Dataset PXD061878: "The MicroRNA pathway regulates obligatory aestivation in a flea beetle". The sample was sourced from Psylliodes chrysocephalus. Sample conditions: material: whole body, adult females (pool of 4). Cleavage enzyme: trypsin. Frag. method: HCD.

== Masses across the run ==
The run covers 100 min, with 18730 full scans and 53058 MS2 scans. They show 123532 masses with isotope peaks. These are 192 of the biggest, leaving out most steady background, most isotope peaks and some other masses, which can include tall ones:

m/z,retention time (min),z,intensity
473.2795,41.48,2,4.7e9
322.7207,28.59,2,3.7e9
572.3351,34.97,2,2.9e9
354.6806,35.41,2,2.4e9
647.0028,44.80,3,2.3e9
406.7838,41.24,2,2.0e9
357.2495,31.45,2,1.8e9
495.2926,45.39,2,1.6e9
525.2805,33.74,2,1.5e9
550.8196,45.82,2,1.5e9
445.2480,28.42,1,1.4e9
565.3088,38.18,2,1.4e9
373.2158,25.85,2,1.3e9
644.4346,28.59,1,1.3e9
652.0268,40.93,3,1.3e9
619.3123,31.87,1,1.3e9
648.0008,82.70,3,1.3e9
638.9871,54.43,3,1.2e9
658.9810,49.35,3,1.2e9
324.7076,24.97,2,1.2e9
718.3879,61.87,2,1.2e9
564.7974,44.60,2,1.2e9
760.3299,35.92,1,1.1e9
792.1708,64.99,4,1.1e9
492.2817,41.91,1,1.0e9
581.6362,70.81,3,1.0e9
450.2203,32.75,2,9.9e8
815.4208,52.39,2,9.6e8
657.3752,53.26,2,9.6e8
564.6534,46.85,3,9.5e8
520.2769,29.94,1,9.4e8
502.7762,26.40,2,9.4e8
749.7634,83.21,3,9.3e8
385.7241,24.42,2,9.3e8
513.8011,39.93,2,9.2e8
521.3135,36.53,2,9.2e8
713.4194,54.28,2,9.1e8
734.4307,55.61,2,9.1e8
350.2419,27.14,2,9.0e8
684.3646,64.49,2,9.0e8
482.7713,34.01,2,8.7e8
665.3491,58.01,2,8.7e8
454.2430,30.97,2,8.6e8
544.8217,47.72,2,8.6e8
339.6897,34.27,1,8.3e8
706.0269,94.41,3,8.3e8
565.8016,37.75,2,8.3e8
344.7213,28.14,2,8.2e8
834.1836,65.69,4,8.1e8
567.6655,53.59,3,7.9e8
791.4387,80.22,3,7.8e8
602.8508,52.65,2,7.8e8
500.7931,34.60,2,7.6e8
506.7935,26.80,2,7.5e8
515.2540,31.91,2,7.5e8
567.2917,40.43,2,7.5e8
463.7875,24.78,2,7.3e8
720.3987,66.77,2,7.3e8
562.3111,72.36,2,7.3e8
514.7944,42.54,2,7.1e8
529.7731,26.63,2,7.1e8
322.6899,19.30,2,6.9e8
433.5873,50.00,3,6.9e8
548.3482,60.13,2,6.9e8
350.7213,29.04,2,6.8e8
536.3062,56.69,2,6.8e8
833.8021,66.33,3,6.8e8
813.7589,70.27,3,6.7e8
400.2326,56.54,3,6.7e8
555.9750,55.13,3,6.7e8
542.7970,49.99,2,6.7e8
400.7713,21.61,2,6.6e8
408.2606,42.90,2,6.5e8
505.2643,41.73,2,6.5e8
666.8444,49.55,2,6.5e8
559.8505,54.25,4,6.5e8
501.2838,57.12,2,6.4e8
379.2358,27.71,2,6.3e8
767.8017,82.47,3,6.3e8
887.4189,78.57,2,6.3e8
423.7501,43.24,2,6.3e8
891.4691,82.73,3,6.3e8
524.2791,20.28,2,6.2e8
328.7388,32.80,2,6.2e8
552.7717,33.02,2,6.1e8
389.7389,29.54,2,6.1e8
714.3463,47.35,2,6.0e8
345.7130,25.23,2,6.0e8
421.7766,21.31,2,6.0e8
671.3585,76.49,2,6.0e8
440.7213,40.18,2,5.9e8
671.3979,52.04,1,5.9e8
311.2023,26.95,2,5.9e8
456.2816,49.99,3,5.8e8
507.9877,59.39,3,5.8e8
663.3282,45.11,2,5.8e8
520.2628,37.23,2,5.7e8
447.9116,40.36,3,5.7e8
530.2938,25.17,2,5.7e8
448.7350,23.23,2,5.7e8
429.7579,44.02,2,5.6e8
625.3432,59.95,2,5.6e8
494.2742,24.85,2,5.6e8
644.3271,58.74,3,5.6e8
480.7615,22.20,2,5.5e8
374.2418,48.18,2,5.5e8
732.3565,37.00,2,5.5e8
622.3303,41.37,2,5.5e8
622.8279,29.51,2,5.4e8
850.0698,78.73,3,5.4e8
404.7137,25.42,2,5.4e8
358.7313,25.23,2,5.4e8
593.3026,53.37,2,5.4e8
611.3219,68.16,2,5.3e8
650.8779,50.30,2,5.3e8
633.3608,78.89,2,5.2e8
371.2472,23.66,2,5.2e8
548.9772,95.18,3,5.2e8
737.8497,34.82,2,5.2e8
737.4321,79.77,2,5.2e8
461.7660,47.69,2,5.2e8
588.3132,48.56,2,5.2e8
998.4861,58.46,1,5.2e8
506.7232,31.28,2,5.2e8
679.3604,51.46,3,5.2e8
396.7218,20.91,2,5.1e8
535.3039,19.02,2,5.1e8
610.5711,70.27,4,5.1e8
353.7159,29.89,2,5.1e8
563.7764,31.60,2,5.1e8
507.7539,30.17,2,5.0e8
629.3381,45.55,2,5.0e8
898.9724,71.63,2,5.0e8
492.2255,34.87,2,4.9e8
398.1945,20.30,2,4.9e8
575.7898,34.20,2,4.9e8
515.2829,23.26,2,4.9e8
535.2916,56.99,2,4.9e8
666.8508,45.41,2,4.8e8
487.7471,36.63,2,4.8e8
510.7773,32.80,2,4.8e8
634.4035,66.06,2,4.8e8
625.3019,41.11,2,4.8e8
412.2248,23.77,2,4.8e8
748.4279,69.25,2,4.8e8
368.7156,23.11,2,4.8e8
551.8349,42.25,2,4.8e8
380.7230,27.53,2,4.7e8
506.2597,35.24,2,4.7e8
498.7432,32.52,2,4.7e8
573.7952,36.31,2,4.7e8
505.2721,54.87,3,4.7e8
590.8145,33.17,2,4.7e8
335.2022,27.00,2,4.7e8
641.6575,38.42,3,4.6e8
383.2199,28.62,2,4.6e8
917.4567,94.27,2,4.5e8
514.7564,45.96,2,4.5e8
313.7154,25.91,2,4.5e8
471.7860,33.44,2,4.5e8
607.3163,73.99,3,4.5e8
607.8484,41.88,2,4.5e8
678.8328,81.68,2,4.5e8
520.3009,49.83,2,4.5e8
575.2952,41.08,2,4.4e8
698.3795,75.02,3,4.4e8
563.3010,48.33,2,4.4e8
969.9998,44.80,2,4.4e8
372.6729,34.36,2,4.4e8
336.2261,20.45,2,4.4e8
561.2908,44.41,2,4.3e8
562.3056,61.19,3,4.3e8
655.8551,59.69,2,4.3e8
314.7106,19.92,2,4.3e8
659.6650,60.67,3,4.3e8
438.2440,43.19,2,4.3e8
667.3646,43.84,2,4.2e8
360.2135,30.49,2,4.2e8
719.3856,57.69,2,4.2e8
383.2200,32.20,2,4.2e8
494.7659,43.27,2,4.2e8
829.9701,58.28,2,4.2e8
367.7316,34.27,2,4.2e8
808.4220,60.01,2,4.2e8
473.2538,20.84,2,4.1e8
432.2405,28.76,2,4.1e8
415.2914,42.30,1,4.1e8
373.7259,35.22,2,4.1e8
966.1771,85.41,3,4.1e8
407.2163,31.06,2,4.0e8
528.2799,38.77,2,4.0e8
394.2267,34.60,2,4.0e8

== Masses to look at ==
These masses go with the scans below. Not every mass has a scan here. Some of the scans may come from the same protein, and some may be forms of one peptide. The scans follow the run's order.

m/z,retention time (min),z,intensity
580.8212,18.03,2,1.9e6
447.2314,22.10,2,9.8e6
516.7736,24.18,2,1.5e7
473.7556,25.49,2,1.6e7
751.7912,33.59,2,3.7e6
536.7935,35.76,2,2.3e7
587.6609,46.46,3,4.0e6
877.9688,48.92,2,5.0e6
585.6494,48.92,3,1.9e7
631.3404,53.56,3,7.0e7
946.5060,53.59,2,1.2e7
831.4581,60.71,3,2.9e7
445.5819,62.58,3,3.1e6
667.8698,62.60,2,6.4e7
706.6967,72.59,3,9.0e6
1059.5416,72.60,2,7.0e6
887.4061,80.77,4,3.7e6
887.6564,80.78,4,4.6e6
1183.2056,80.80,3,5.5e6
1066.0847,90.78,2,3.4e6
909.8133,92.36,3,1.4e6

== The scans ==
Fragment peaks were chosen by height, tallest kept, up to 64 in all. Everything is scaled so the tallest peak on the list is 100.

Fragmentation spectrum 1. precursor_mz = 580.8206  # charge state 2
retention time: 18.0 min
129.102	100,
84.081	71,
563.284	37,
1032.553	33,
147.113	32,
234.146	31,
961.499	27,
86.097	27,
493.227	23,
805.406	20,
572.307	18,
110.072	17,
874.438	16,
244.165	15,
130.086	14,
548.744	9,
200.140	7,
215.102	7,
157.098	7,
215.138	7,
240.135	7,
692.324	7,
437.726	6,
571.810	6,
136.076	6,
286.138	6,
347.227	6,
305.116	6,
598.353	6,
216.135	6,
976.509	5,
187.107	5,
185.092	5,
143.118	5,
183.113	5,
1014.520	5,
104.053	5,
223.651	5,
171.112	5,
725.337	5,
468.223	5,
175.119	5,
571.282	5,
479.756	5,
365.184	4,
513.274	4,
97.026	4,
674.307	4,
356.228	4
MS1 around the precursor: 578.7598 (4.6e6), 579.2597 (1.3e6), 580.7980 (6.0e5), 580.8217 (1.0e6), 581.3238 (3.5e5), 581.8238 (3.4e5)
Hits:
* KAGVLEPTMSK (99%)
Matched peaks:
129.10,y1-H2O
84.08,imm K-NH3
563.28,y5
1032.55,y10
147.11,y1
234.15,y2
961.50,y9
86.10,imm L/I
805.41,y7
572.31,p-NH3^2+
130.09,y1-NH3
200.14,b2
157.10,internal GV
240.14,b3-NH3
692.32,y6
571.81,p-H2O^2+
598.35,b6
216.14,y2-H2O
183.11,b2-NH3
1014.52,b10
104.05,imm M
365.18,y3
674.31,y6-H2O
356.23,b4

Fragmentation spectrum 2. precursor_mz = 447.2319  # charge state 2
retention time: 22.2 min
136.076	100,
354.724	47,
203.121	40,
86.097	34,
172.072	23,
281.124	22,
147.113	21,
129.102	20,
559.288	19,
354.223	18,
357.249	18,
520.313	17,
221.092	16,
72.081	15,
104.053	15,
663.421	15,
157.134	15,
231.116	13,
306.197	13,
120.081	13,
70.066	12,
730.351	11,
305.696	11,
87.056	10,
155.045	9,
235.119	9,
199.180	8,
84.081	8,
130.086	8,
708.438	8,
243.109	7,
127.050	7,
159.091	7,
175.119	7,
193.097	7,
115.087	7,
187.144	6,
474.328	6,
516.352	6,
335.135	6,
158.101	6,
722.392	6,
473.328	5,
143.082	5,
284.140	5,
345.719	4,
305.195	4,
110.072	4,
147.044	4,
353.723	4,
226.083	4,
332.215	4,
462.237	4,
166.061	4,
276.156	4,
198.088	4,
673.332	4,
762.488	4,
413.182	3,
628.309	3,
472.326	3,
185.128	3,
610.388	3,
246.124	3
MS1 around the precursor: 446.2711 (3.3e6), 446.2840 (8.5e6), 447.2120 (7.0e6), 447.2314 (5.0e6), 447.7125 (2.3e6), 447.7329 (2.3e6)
Hits:
* GNAMYPIK (99%)
Matched peaks:
136.08,imm Y
86.10,imm L/I
172.07,b2
147.11,y1
129.10,y1-H2O
357.25,y3
520.31,y4
104.05,imm M
70.07,imm P
87.06,imm N
155.05,b2-NH3
84.08,imm K-NH3
130.09,y1-NH3
243.11,b3
722.39,y6
226.08,b3-NH3
Likely co-fragmented peptide: YGNPWEK (2+, m/z 447.21): b2 221.09, y2 276.16, b3 335.14, y3 462.24, y4 559.29, y5 673.33, y6 730.35

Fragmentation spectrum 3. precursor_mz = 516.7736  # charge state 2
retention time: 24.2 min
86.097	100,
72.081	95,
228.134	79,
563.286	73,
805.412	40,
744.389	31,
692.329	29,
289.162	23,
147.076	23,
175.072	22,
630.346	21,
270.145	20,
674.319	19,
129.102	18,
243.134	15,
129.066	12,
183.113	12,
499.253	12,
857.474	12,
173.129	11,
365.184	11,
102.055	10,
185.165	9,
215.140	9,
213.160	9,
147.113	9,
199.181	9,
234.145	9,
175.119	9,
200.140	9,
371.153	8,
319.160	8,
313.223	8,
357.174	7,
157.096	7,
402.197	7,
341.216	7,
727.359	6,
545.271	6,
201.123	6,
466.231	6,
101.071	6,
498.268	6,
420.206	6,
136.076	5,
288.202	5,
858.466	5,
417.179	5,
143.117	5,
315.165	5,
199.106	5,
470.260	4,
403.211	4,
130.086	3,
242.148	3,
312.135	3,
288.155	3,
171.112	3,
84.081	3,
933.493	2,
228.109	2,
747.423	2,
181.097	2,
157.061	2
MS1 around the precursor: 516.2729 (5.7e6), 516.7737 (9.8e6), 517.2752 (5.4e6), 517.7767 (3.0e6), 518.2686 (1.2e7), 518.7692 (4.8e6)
Against scan 1, the neutral mass is about 128.09 Da lighter. The peaks in common include scan 1's y1, y2, y3, y5, y6 and y7. Moved by the same mass: that scan's b4 to 228.13 (b3 here), b6 to 470.26 (b5 here).
Hits:
* AGVLEPTMSK (99%)
Matched peaks:
86.10,imm L/I
72.08,imm V
228.13,b3
563.29,y5
805.41,y7
692.33,y6
674.32,y6-H2O
129.10,y1-H2O
243.13,internal LE
129.07,b2
365.18,y3
102.06,imm E
185.17,internal VL-CO
215.14,internal LE-CO
213.16,internal VL
147.11,y1
234.15,y2
200.14,a3
313.22,a4
157.10,internal GV
341.22,b4
545.27,y5-H2O
466.23,y4
101.07,a2
417.18,internal PTMS
199.11,internal PT
470.26,b5
403.21,y7^2+
130.09,y1-NH3
171.11,internal PT-CO
84.08,imm K-NH3
181.10,internal PT-H2O

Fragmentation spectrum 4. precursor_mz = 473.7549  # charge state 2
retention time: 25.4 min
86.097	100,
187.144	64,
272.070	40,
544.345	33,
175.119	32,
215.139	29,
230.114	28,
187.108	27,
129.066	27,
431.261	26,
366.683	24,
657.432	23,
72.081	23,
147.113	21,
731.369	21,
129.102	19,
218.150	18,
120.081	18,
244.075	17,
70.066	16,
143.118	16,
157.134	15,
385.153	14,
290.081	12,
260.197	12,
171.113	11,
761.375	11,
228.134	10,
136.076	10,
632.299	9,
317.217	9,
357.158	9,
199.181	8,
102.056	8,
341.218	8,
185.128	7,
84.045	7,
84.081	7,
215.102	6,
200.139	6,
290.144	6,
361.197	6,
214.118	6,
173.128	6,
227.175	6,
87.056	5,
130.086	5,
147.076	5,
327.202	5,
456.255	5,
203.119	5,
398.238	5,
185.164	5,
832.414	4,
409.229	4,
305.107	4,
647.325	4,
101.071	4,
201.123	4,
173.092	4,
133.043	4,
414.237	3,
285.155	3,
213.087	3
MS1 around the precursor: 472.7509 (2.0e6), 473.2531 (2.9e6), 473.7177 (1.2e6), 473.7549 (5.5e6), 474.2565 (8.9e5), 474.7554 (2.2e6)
Hits:
* EC[Carbamidomethyl]IINVAK (99%)
Matched peaks:
86.10,imm L/I
272.07,b2-H2O
544.35,y5
431.26,y4
657.43,y6
72.08,imm V
147.11,y1
129.10,y1-H2O
218.15,y2
385.15,b3-H2O
290.08,b2
317.22,y3
102.06,a1
341.22,internal IIN
84.05,imm E-H2O
84.08,imm K-NH3
200.14,y2-H2O
87.06,imm N
130.09,y1-NH3
327.20,internal INV
398.24,internal INVA
409.23,y7^2+
201.12,y2-NH3
133.04,imm C(cam)
414.24,y4-NH3
285.16,internal NVA

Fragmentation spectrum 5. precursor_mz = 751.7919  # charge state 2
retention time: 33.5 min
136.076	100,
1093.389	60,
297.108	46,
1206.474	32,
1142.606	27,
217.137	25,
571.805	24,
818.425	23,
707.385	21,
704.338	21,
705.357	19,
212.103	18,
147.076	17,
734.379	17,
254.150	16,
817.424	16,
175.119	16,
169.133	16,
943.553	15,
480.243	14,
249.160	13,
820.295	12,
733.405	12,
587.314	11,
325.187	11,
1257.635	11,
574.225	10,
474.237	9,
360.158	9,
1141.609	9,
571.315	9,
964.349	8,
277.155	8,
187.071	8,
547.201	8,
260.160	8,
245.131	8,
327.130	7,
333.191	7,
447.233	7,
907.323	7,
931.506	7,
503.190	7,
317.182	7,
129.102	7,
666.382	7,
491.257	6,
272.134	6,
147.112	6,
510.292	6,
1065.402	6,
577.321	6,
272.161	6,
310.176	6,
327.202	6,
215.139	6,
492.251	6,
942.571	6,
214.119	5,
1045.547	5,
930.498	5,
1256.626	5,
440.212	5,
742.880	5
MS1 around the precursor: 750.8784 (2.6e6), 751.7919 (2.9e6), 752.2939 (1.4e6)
Hits:
* SYHDAMDSGELYD (90%)
Matched peaks:
136.08,imm Y
1093.39,b10
297.11,y2
1206.47,b11
820.30,b7
574.23,b5
964.35,b9
547.20,b10^2+
907.32,b8
503.19,b4
1065.40,a10

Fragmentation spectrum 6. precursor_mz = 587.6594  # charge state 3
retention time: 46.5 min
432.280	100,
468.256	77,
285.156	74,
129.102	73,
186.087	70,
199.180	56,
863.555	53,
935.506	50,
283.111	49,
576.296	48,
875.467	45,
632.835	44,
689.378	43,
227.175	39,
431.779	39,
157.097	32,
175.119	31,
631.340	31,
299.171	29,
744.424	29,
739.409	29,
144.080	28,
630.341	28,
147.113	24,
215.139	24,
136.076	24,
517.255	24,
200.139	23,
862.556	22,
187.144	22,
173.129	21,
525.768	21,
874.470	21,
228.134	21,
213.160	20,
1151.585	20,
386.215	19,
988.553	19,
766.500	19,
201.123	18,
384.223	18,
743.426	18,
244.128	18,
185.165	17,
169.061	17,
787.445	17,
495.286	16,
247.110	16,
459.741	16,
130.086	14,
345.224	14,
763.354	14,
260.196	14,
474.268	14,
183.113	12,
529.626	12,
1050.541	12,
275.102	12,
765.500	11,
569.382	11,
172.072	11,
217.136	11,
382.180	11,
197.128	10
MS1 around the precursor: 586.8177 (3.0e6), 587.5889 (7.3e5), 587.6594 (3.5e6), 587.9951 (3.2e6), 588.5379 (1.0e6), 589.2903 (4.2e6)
Hits:
* GVQVLITDPNHLEGIR (99%)
Matched peaks:
468.26,y8^2+
285.16,b3
129.10,a2
935.51,y8
576.30,y10^2+
632.84,y11^2+
689.38,y12^2+
157.10,b2
175.12,y1
517.26,y9-NH3^2+
525.77,y9^2+
1151.59,y10
384.22,b4
459.74,y8-NH3^2+
345.22,y3
474.27,y4
1050.54,y9

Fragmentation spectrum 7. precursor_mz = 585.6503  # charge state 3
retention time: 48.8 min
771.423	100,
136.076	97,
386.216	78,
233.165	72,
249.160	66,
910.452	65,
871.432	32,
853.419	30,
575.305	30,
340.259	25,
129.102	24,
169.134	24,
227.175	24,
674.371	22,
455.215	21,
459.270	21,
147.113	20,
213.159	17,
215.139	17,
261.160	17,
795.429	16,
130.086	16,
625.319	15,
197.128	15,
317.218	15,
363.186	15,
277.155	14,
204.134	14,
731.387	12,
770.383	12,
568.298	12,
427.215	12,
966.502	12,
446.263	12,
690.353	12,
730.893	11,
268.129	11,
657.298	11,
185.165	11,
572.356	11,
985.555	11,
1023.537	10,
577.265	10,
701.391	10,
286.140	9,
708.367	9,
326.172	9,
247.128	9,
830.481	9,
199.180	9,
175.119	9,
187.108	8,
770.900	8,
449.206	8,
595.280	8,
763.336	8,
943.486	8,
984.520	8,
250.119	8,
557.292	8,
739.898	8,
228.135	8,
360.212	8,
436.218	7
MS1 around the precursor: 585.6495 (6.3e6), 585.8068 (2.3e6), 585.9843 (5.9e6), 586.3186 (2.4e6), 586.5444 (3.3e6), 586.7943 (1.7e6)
Hits:
* YIQDHLTIPVEELGK (99%)
Matched peaks:
771.42,y7
136.08,imm Y
386.22,y7^2+
249.16,a2
871.43,b7
853.42,b7-H2O
575.31,y5
129.10,y1-H2O
169.13,internal PV-CO
674.37,y6
455.22,internal PVEE
147.11,y1
215.14,internal LT
130.09,y1-NH3
625.32,internal PVEELG
197.13,internal PV
317.22,y3
277.16,b2
204.13,y2
731.39,y13-NH3^2+
770.38,b6
568.30,internal PVEEL
427.22,b7-H2O^2+
966.50,b8-H2O
446.26,y4
730.89,y13-H2O^2+
657.30,b5
985.56,y9
326.17,internal PVE
187.11,y2-NH3
984.52,b8
557.29,y5-H2O
739.90,y13^2+
436.22,b7^2+

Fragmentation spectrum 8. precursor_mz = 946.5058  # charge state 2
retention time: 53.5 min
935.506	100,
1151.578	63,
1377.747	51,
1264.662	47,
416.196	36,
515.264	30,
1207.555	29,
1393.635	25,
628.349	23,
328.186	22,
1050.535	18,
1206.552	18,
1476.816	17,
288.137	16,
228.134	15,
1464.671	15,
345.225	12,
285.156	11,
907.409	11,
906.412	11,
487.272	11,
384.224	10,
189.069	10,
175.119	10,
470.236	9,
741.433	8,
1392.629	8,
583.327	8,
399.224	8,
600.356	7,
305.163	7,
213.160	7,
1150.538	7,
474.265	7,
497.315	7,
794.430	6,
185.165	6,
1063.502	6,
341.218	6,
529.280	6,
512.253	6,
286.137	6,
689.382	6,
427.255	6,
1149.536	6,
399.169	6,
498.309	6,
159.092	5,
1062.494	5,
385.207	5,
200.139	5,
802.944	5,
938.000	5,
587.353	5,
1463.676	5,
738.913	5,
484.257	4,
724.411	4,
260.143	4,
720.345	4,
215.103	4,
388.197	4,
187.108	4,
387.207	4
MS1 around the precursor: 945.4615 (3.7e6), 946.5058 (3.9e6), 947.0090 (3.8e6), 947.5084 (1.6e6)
Relative to scan 6, this peptide measures about 131.04 Da heavier. The peaks in common include scan 6's y1, y3, y4, y8, y9, y10 and y12^2+. Shifted by that mass: scan 6's b2 to 288.14 (b3 here), b3 to 416.20 (b4 here), b4 to 515.26 (b5 here).
Hits:
* MGVQVLITDPNHLEGIR (99%)
Matched peaks:
935.51,y8
1151.58,y10
1377.75,y12
1264.66,y11
416.20,b4
515.26,b5
628.35,b6
1050.54,y9
1476.82,y13
288.14,b3
228.13,internal VQ
345.23,y3
285.16,internal GVQ
487.27,a5
384.22,internal GVQV
189.07,b2
175.12,y1
741.43,b7
600.36,a6
213.16,internal VL
474.27,y4
794.43,y14-NH3^2+
185.17,internal VL-CO
341.22,internal QVL
689.38,y12^2+
399.17,b4-NH3
200.14,internal VQ-CO
802.94,y14^2+
938.00,p-NH3^2+
587.35,y5
738.91,y13^2+
724.41,y6
260.14,a3

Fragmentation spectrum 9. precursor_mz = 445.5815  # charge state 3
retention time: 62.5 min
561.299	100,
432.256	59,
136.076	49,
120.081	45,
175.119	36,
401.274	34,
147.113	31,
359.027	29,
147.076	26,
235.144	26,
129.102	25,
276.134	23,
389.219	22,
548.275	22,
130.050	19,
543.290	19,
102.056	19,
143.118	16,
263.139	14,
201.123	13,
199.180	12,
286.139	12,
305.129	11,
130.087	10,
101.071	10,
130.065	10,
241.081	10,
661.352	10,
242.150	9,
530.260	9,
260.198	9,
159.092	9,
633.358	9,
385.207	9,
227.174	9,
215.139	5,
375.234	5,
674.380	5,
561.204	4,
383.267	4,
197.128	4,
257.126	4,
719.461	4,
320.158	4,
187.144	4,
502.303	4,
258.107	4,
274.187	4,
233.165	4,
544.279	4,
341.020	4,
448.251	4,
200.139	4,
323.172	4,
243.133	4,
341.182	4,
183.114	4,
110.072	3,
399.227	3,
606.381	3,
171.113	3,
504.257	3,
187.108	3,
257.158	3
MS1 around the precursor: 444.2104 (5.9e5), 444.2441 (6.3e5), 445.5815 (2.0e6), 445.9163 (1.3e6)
Hits:
* YVGLDLIEGTVR (99%)
Matched peaks:
561.30,y5
432.26,y4
136.08,imm Y
175.12,y1
235.14,a2
548.28,b5
543.29,y5-H2O
102.06,imm E
143.12,internal GL-CO
263.14,b2
201.12,internal TV
199.18,internal LI-CO
286.14,internal GLD
661.35,b6
530.26,b5-H2O
633.36,a6
385.21,internal VGLD
227.17,internal LI
215.14,internal IE-CO
375.23,y3
674.38,y6
320.16,b3
274.19,y2
243.13,internal IE
183.11,internal TV-H2O
399.23,internal GLDL
171.11,internal GL
257.16,y2-NH3

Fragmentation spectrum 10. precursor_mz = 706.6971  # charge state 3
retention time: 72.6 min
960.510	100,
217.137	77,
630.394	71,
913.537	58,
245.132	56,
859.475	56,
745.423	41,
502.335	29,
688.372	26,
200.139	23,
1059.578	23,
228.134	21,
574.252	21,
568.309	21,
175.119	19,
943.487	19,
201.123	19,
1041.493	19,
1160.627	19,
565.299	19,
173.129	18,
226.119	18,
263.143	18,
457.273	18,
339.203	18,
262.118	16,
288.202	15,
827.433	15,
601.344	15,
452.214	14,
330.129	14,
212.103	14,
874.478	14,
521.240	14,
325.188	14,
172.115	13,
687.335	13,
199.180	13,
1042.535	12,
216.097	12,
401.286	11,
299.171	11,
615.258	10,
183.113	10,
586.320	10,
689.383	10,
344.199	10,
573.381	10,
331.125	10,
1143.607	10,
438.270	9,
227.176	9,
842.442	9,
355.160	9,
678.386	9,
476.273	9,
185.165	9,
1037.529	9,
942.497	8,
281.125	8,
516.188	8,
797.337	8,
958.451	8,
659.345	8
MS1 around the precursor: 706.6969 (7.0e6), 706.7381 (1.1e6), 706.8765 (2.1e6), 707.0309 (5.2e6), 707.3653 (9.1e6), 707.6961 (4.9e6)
Hits:
* MLVDDIGDVTVTNDGATILR (99%)
Matched peaks:
960.51,y9
217.14,a2
630.39,y6
245.13,b2
745.42,y7
502.34,y4
1059.58,y10
574.25,b5
175.12,y1
943.49,y9-NH3
201.12,internal VT
1041.49,b10-H2O
1160.63,y11
173.13,internal VT-CO
288.20,y2
330.13,internal VDD
687.34,b6
199.18,internal IL-CO
216.10,internal TN
401.29,y3
183.11,internal VT-H2O
344.20,b3
331.13,internal TND
1143.61,y11-NH3
227.18,internal IL
842.44,y8-NH3
942.50,y9-H2O
958.45,b9
659.35,a6

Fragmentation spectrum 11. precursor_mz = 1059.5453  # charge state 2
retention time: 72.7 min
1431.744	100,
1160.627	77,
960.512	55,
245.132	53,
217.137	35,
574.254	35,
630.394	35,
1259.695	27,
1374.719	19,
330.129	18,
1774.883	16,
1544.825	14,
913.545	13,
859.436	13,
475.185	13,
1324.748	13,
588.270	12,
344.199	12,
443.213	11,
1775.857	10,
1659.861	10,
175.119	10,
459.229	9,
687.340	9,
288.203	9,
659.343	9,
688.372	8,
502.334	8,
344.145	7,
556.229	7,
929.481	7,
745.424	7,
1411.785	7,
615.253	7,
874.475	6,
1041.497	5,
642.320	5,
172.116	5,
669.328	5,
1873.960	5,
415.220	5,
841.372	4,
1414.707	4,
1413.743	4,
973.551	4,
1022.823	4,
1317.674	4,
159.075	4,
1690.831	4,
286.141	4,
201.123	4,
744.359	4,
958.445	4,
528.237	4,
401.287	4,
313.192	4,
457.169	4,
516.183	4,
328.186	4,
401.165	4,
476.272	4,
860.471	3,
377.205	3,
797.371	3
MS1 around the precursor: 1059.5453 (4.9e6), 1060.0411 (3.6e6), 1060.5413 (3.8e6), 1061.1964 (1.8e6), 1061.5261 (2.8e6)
The same neutral mass as scan 10, at another charge and at about the same time. Shared peaks include scan 10's y1, y2, y3, y4, y6, y7, y9 and y11.
Hits:
* MLVDDIGDVTVTNDGATILR (99%)
Matched peaks:
1431.74,y14
1160.63,y11
960.51,y9
245.13,b2
217.14,a2
574.25,b5
630.39,y6
1259.70,y12
1374.72,y13
330.13,internal VDD
1774.88,y17
1544.83,y15
344.20,b3
443.21,internal LVDD
1659.86,y16
175.12,y1
459.23,b4
687.34,b6
288.20,y2
659.34,a6
502.33,y4
344.15,internal DDI
745.42,y7
1041.50,b10-H2O
669.33,b6-H2O
1873.96,y18
415.22,internal DVTV
841.37,b8-H2O
1414.71,y14-NH3
1413.74,y14-H2O
286.14,internal DIG
201.12,internal VT
744.36,b7
401.29,y3
328.19,internal LVD
401.17,internal DDIG
Likely co-fragmented peptide: FNPDSFSPNSIPNLIVTEK (2+, m/z 1060.04): y3 377.21, y4 476.27, y12 1324.75, y13 1411.79

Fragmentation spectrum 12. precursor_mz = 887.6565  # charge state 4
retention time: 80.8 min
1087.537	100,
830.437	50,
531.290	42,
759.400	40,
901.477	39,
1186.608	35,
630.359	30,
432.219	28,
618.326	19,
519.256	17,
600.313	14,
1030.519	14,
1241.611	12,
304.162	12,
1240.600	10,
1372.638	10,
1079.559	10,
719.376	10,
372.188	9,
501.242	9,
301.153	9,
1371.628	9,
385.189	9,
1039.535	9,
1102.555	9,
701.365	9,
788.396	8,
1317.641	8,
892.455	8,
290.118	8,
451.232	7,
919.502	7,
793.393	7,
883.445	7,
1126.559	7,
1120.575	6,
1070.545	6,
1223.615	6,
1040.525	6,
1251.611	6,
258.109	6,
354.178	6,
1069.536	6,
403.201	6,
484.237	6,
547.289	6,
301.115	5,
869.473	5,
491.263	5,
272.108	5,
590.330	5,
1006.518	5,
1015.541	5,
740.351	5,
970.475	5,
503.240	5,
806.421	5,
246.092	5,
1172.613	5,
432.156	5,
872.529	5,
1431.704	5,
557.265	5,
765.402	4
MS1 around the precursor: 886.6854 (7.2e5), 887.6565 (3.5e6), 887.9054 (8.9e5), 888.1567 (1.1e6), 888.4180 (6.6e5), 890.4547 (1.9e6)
Hits:
* ATGAAFVTSLSNMEGDETFDANMVGEAAEVVQER selected as M+1 (98%)
Matched peaks:
1087.54,y10
830.44,y7
531.29,y4
759.40,y6
901.48,y8
1186.61,y11
630.36,y5
432.22,y3
618.33,b7
519.26,b6
600.31,b7-H2O
1030.52,y9
304.16,y2
719.38,b8
372.19,b5
501.24,b6-H2O
301.15,b4
1102.56,b12-H2O
701.37,b8-H2O
788.40,b9-H2O
1317.64,y12
919.50,b10
1120.58,b12
1070.55,y10-H2O isotope
1223.62,a13
1251.61,b13
258.11,internal QE
354.18,b5-H2O
1069.54,y10-H2O
301.12,internal DAN
491.26,a6
590.33,a7
1006.52,b11
246.09,internal NM
432.16,internal NMEG
1431.70,y13

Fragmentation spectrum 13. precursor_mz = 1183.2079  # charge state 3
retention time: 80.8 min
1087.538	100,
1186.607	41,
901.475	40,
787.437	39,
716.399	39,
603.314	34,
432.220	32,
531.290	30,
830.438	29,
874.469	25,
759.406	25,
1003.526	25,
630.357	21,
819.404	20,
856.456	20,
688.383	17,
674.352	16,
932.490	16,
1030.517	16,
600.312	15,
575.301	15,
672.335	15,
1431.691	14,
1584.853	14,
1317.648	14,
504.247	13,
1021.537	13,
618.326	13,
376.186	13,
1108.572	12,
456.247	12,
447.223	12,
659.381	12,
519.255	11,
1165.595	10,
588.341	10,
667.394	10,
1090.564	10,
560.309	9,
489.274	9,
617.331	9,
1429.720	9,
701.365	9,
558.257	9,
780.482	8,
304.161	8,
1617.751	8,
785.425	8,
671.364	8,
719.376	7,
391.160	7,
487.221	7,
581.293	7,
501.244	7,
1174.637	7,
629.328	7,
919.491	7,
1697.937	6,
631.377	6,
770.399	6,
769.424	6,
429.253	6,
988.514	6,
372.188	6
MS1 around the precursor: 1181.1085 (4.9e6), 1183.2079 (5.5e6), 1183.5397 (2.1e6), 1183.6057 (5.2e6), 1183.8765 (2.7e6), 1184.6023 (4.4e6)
Hits:
* ATGAAFVTSLSNMEGDETFDANMVGEAAEVVQER selected as M+1 (98%)
Matched peaks:
1087.54,y10
1186.61,y11
901.48,y8
432.22,y3
531.29,y4
830.44,y7
759.41,y6
630.36,y5
1030.52,y9
600.31,b7-H2O
1431.69,y13
1317.65,y12
618.33,b7
456.25,internal EVVQ
519.26,b6
701.37,b8-H2O
304.16,y2
1617.75,y15
719.38,b8
501.24,b6-H2O
919.49,b10
988.51,b11-H2O
372.19,b5

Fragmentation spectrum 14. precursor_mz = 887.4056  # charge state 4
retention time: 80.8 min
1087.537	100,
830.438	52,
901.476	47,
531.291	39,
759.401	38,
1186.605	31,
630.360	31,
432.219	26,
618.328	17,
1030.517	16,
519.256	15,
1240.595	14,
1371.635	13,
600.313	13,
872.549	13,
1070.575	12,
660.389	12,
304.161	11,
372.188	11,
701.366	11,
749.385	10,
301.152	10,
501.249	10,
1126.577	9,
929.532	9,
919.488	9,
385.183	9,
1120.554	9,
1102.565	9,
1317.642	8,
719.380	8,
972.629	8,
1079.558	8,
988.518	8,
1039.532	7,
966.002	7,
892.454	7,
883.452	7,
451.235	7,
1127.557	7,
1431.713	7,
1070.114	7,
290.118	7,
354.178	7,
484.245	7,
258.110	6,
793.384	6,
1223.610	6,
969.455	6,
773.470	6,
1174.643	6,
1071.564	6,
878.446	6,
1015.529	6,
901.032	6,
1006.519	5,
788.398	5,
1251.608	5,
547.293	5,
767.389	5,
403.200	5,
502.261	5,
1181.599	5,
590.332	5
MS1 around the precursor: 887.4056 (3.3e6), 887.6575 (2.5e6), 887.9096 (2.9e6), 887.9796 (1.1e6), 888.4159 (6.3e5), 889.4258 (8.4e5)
Hits:
* ATGAAFVTSLSNMEGDETFDANMVGEAAEVVQER (99%)
Matched peaks:
1087.54,y10
830.44,y7
901.48,y8
531.29,y4
759.40,y6
1186.61,y11
630.36,y5
432.22,y3
618.33,b7
1030.52,y9
519.26,b6
600.31,b7-H2O
304.16,y2
372.19,b5
701.37,b8-H2O
301.15,b4
501.25,b6-H2O
919.49,b10
1120.55,b12
1102.57,b12-H2O
1317.64,y12
719.38,b8
988.52,b11-H2O
883.45,y8-H2O
451.24,y8^2+
354.18,b5-H2O
258.11,internal QE
1223.61,a13
1006.52,b11
788.40,b9-H2O
1251.61,b13
590.33,a7

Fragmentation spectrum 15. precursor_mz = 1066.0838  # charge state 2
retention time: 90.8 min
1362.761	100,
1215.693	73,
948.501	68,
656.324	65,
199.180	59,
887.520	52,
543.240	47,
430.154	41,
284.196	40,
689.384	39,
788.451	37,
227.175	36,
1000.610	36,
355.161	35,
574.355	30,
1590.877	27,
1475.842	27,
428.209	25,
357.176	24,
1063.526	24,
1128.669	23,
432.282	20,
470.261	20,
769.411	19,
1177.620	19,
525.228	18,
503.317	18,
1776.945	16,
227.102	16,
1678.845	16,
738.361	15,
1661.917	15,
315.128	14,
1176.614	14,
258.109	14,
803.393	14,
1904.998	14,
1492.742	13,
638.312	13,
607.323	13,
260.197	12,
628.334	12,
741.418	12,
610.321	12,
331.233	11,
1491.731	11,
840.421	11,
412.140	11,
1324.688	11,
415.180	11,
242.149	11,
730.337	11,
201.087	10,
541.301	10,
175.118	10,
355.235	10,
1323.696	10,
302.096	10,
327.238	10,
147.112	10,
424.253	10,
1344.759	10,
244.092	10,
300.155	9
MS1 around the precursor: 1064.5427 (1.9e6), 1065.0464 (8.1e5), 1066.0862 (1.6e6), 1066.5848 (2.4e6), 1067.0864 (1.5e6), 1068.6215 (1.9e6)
Hits:
* IIGADADIFSQIVVDAATAIK (99%)
Matched peaks:
1362.76,y13
1215.69,y12
656.32,b7
199.18,a2
887.52,y9
284.20,b3
689.38,y7
788.45,y8
227.18,b2
1000.61,y10
574.36,y6
1590.88,y15
1475.84,y14
357.18,internal IGAD
1128.67,y11
432.28,y4
470.26,b5
769.41,b8
503.32,y5
1776.95,y17
1661.92,y16
315.13,internal GADA
258.11,internal ADA
1905.00,y19
638.31,b7-H2O
260.20,y2
628.33,a7
741.42,a8
331.23,y3
415.18,internal DADI
242.15,internal QI
541.30,b6
355.24,b4
302.10,internal DAD
327.24,a4
147.11,y1
1344.76,y13-H2O
244.09,internal GAD
300.16,internal ADI

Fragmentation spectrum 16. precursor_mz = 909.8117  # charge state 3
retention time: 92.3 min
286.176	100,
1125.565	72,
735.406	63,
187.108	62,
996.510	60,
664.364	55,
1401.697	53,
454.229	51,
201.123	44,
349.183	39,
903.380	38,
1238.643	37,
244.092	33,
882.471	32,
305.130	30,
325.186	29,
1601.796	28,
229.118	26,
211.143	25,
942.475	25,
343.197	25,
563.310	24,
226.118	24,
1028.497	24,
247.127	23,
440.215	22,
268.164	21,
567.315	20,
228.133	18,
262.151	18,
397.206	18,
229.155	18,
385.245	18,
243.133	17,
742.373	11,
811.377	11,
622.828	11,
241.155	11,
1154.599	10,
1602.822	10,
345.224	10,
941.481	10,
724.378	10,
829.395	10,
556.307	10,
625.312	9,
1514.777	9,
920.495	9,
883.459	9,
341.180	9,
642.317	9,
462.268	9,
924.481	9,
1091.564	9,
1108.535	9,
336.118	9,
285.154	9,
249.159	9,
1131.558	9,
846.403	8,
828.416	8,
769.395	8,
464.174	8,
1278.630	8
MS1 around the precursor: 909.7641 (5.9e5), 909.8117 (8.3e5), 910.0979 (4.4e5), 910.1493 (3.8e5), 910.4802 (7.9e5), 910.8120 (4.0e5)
Hits:
* SVVVGGGSVEAALSIYLENFATTLSSR (99%)
Matched peaks:
286.18,b3
1125.57,y10
735.41,y7
187.11,b2
996.51,y9
664.36,y6
1401.70,y12
201.12,internal LS
349.18,y3
1238.64,y11
244.09,internal EN
882.47,y8
1601.80,y14
229.12,internal VE
942.48,b11
343.20,internal AALS
563.31,y5
268.16,b3-H2O
262.15,y2
385.25,b4
243.13,internal LE
556.31,b7
1514.78,y13
920.50,y17-NH3^2+
462.27,y4
924.48,b11-H2O
1108.54,y10-NH3

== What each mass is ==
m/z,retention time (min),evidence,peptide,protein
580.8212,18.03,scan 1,KAGVLEPTMSK,T-complex protein 1 subunit alpha (A0A9P0D6S4)
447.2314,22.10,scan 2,GNAMYPIK,T-complex protein 1 subunit alpha (A0A9P0D6S4)
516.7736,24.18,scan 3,AGVLEPTMSK,T-complex protein 1 subunit alpha (A0A9P0D6S4)
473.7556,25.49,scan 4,EC[Carbamidomethyl]IINVAK,T-complex protein 1 subunit alpha (A0A9P0D6S4)
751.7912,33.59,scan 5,SYHDAMDSGELYD,T-complex protein 1 subunit alpha (A0A9P0D6S4)
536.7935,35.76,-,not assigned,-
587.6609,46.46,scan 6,GVQVLITDPNHLEGIR,T-complex protein 1 subunit alpha (A0A9P0D6S4)
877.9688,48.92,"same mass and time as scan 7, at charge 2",YIQDHLTIPVEELGK,T-complex protein 1 subunit alpha (A0A9P0D6S4)
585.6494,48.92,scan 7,YIQDHLTIPVEELGK,T-complex protein 1 subunit alpha (A0A9P0D6S4)
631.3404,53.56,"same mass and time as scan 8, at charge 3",MGVQVLITDPNHLEGIR,T-complex protein 1 subunit alpha (A0A9P0D6S4)
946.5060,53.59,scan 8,MGVQVLITDPNHLEGIR,T-complex protein 1 subunit alpha (A0A9P0D6S4)
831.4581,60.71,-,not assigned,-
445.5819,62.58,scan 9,YVGLDLIEGTVR,T-complex protein 1 subunit alpha (A0A9P0D6S4)
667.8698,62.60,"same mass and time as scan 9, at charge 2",YVGLDLIEGTVR,T-complex protein 1 subunit alpha (A0A9P0D6S4)
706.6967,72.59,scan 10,MLVDDIGDVTVTNDGATILR,T-complex protein 1 subunit alpha (A0A9P0D6S4)
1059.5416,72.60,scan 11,MLVDDIGDVTVTNDGATILR,T-complex protein 1 subunit alpha (A0A9P0D6S4)
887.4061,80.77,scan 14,ATGAAFVTSLSNMEGDETFDANMVGEAAEVVQER,T-complex protein 1 subunit alpha (A0A9P0D6S4)
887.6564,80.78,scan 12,ATGAAFVTSLSNMEGDETFDANMVGEAAEVVQER selected as M+1,T-complex protein 1 subunit alpha (A0A9P0D6S4)
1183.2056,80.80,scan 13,ATGAAFVTSLSNMEGDETFDANMVGEAAEVVQER selected as M+1,T-complex protein 1 subunit alpha (A0A9P0D6S4)
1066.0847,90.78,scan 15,IIGADADIFSQIVVDAATAIK,T-complex protein 1 subunit alpha (A0A9P0D6S4)
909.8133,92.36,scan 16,SVVVGGGSVEAALSIYLENFATTLSSR,T-complex protein 1 subunit alpha (A0A9P0D6S4)

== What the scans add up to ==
- Scans 1, 2, 3, 4, 5, 6, 7, 8, 9, 10, 11, 12, 13, 14, 15 and 16: 13 peptides of T-complex protein 1 subunit alpha (PSYICH_LOCUS13950, A0A9P0D6S4). These scans cover residues 47-66, 134-156, 163-183, 189-196, 251-267, 325-358, 410-436, 488-499, 503-513 and 546-558 of its 558 residues.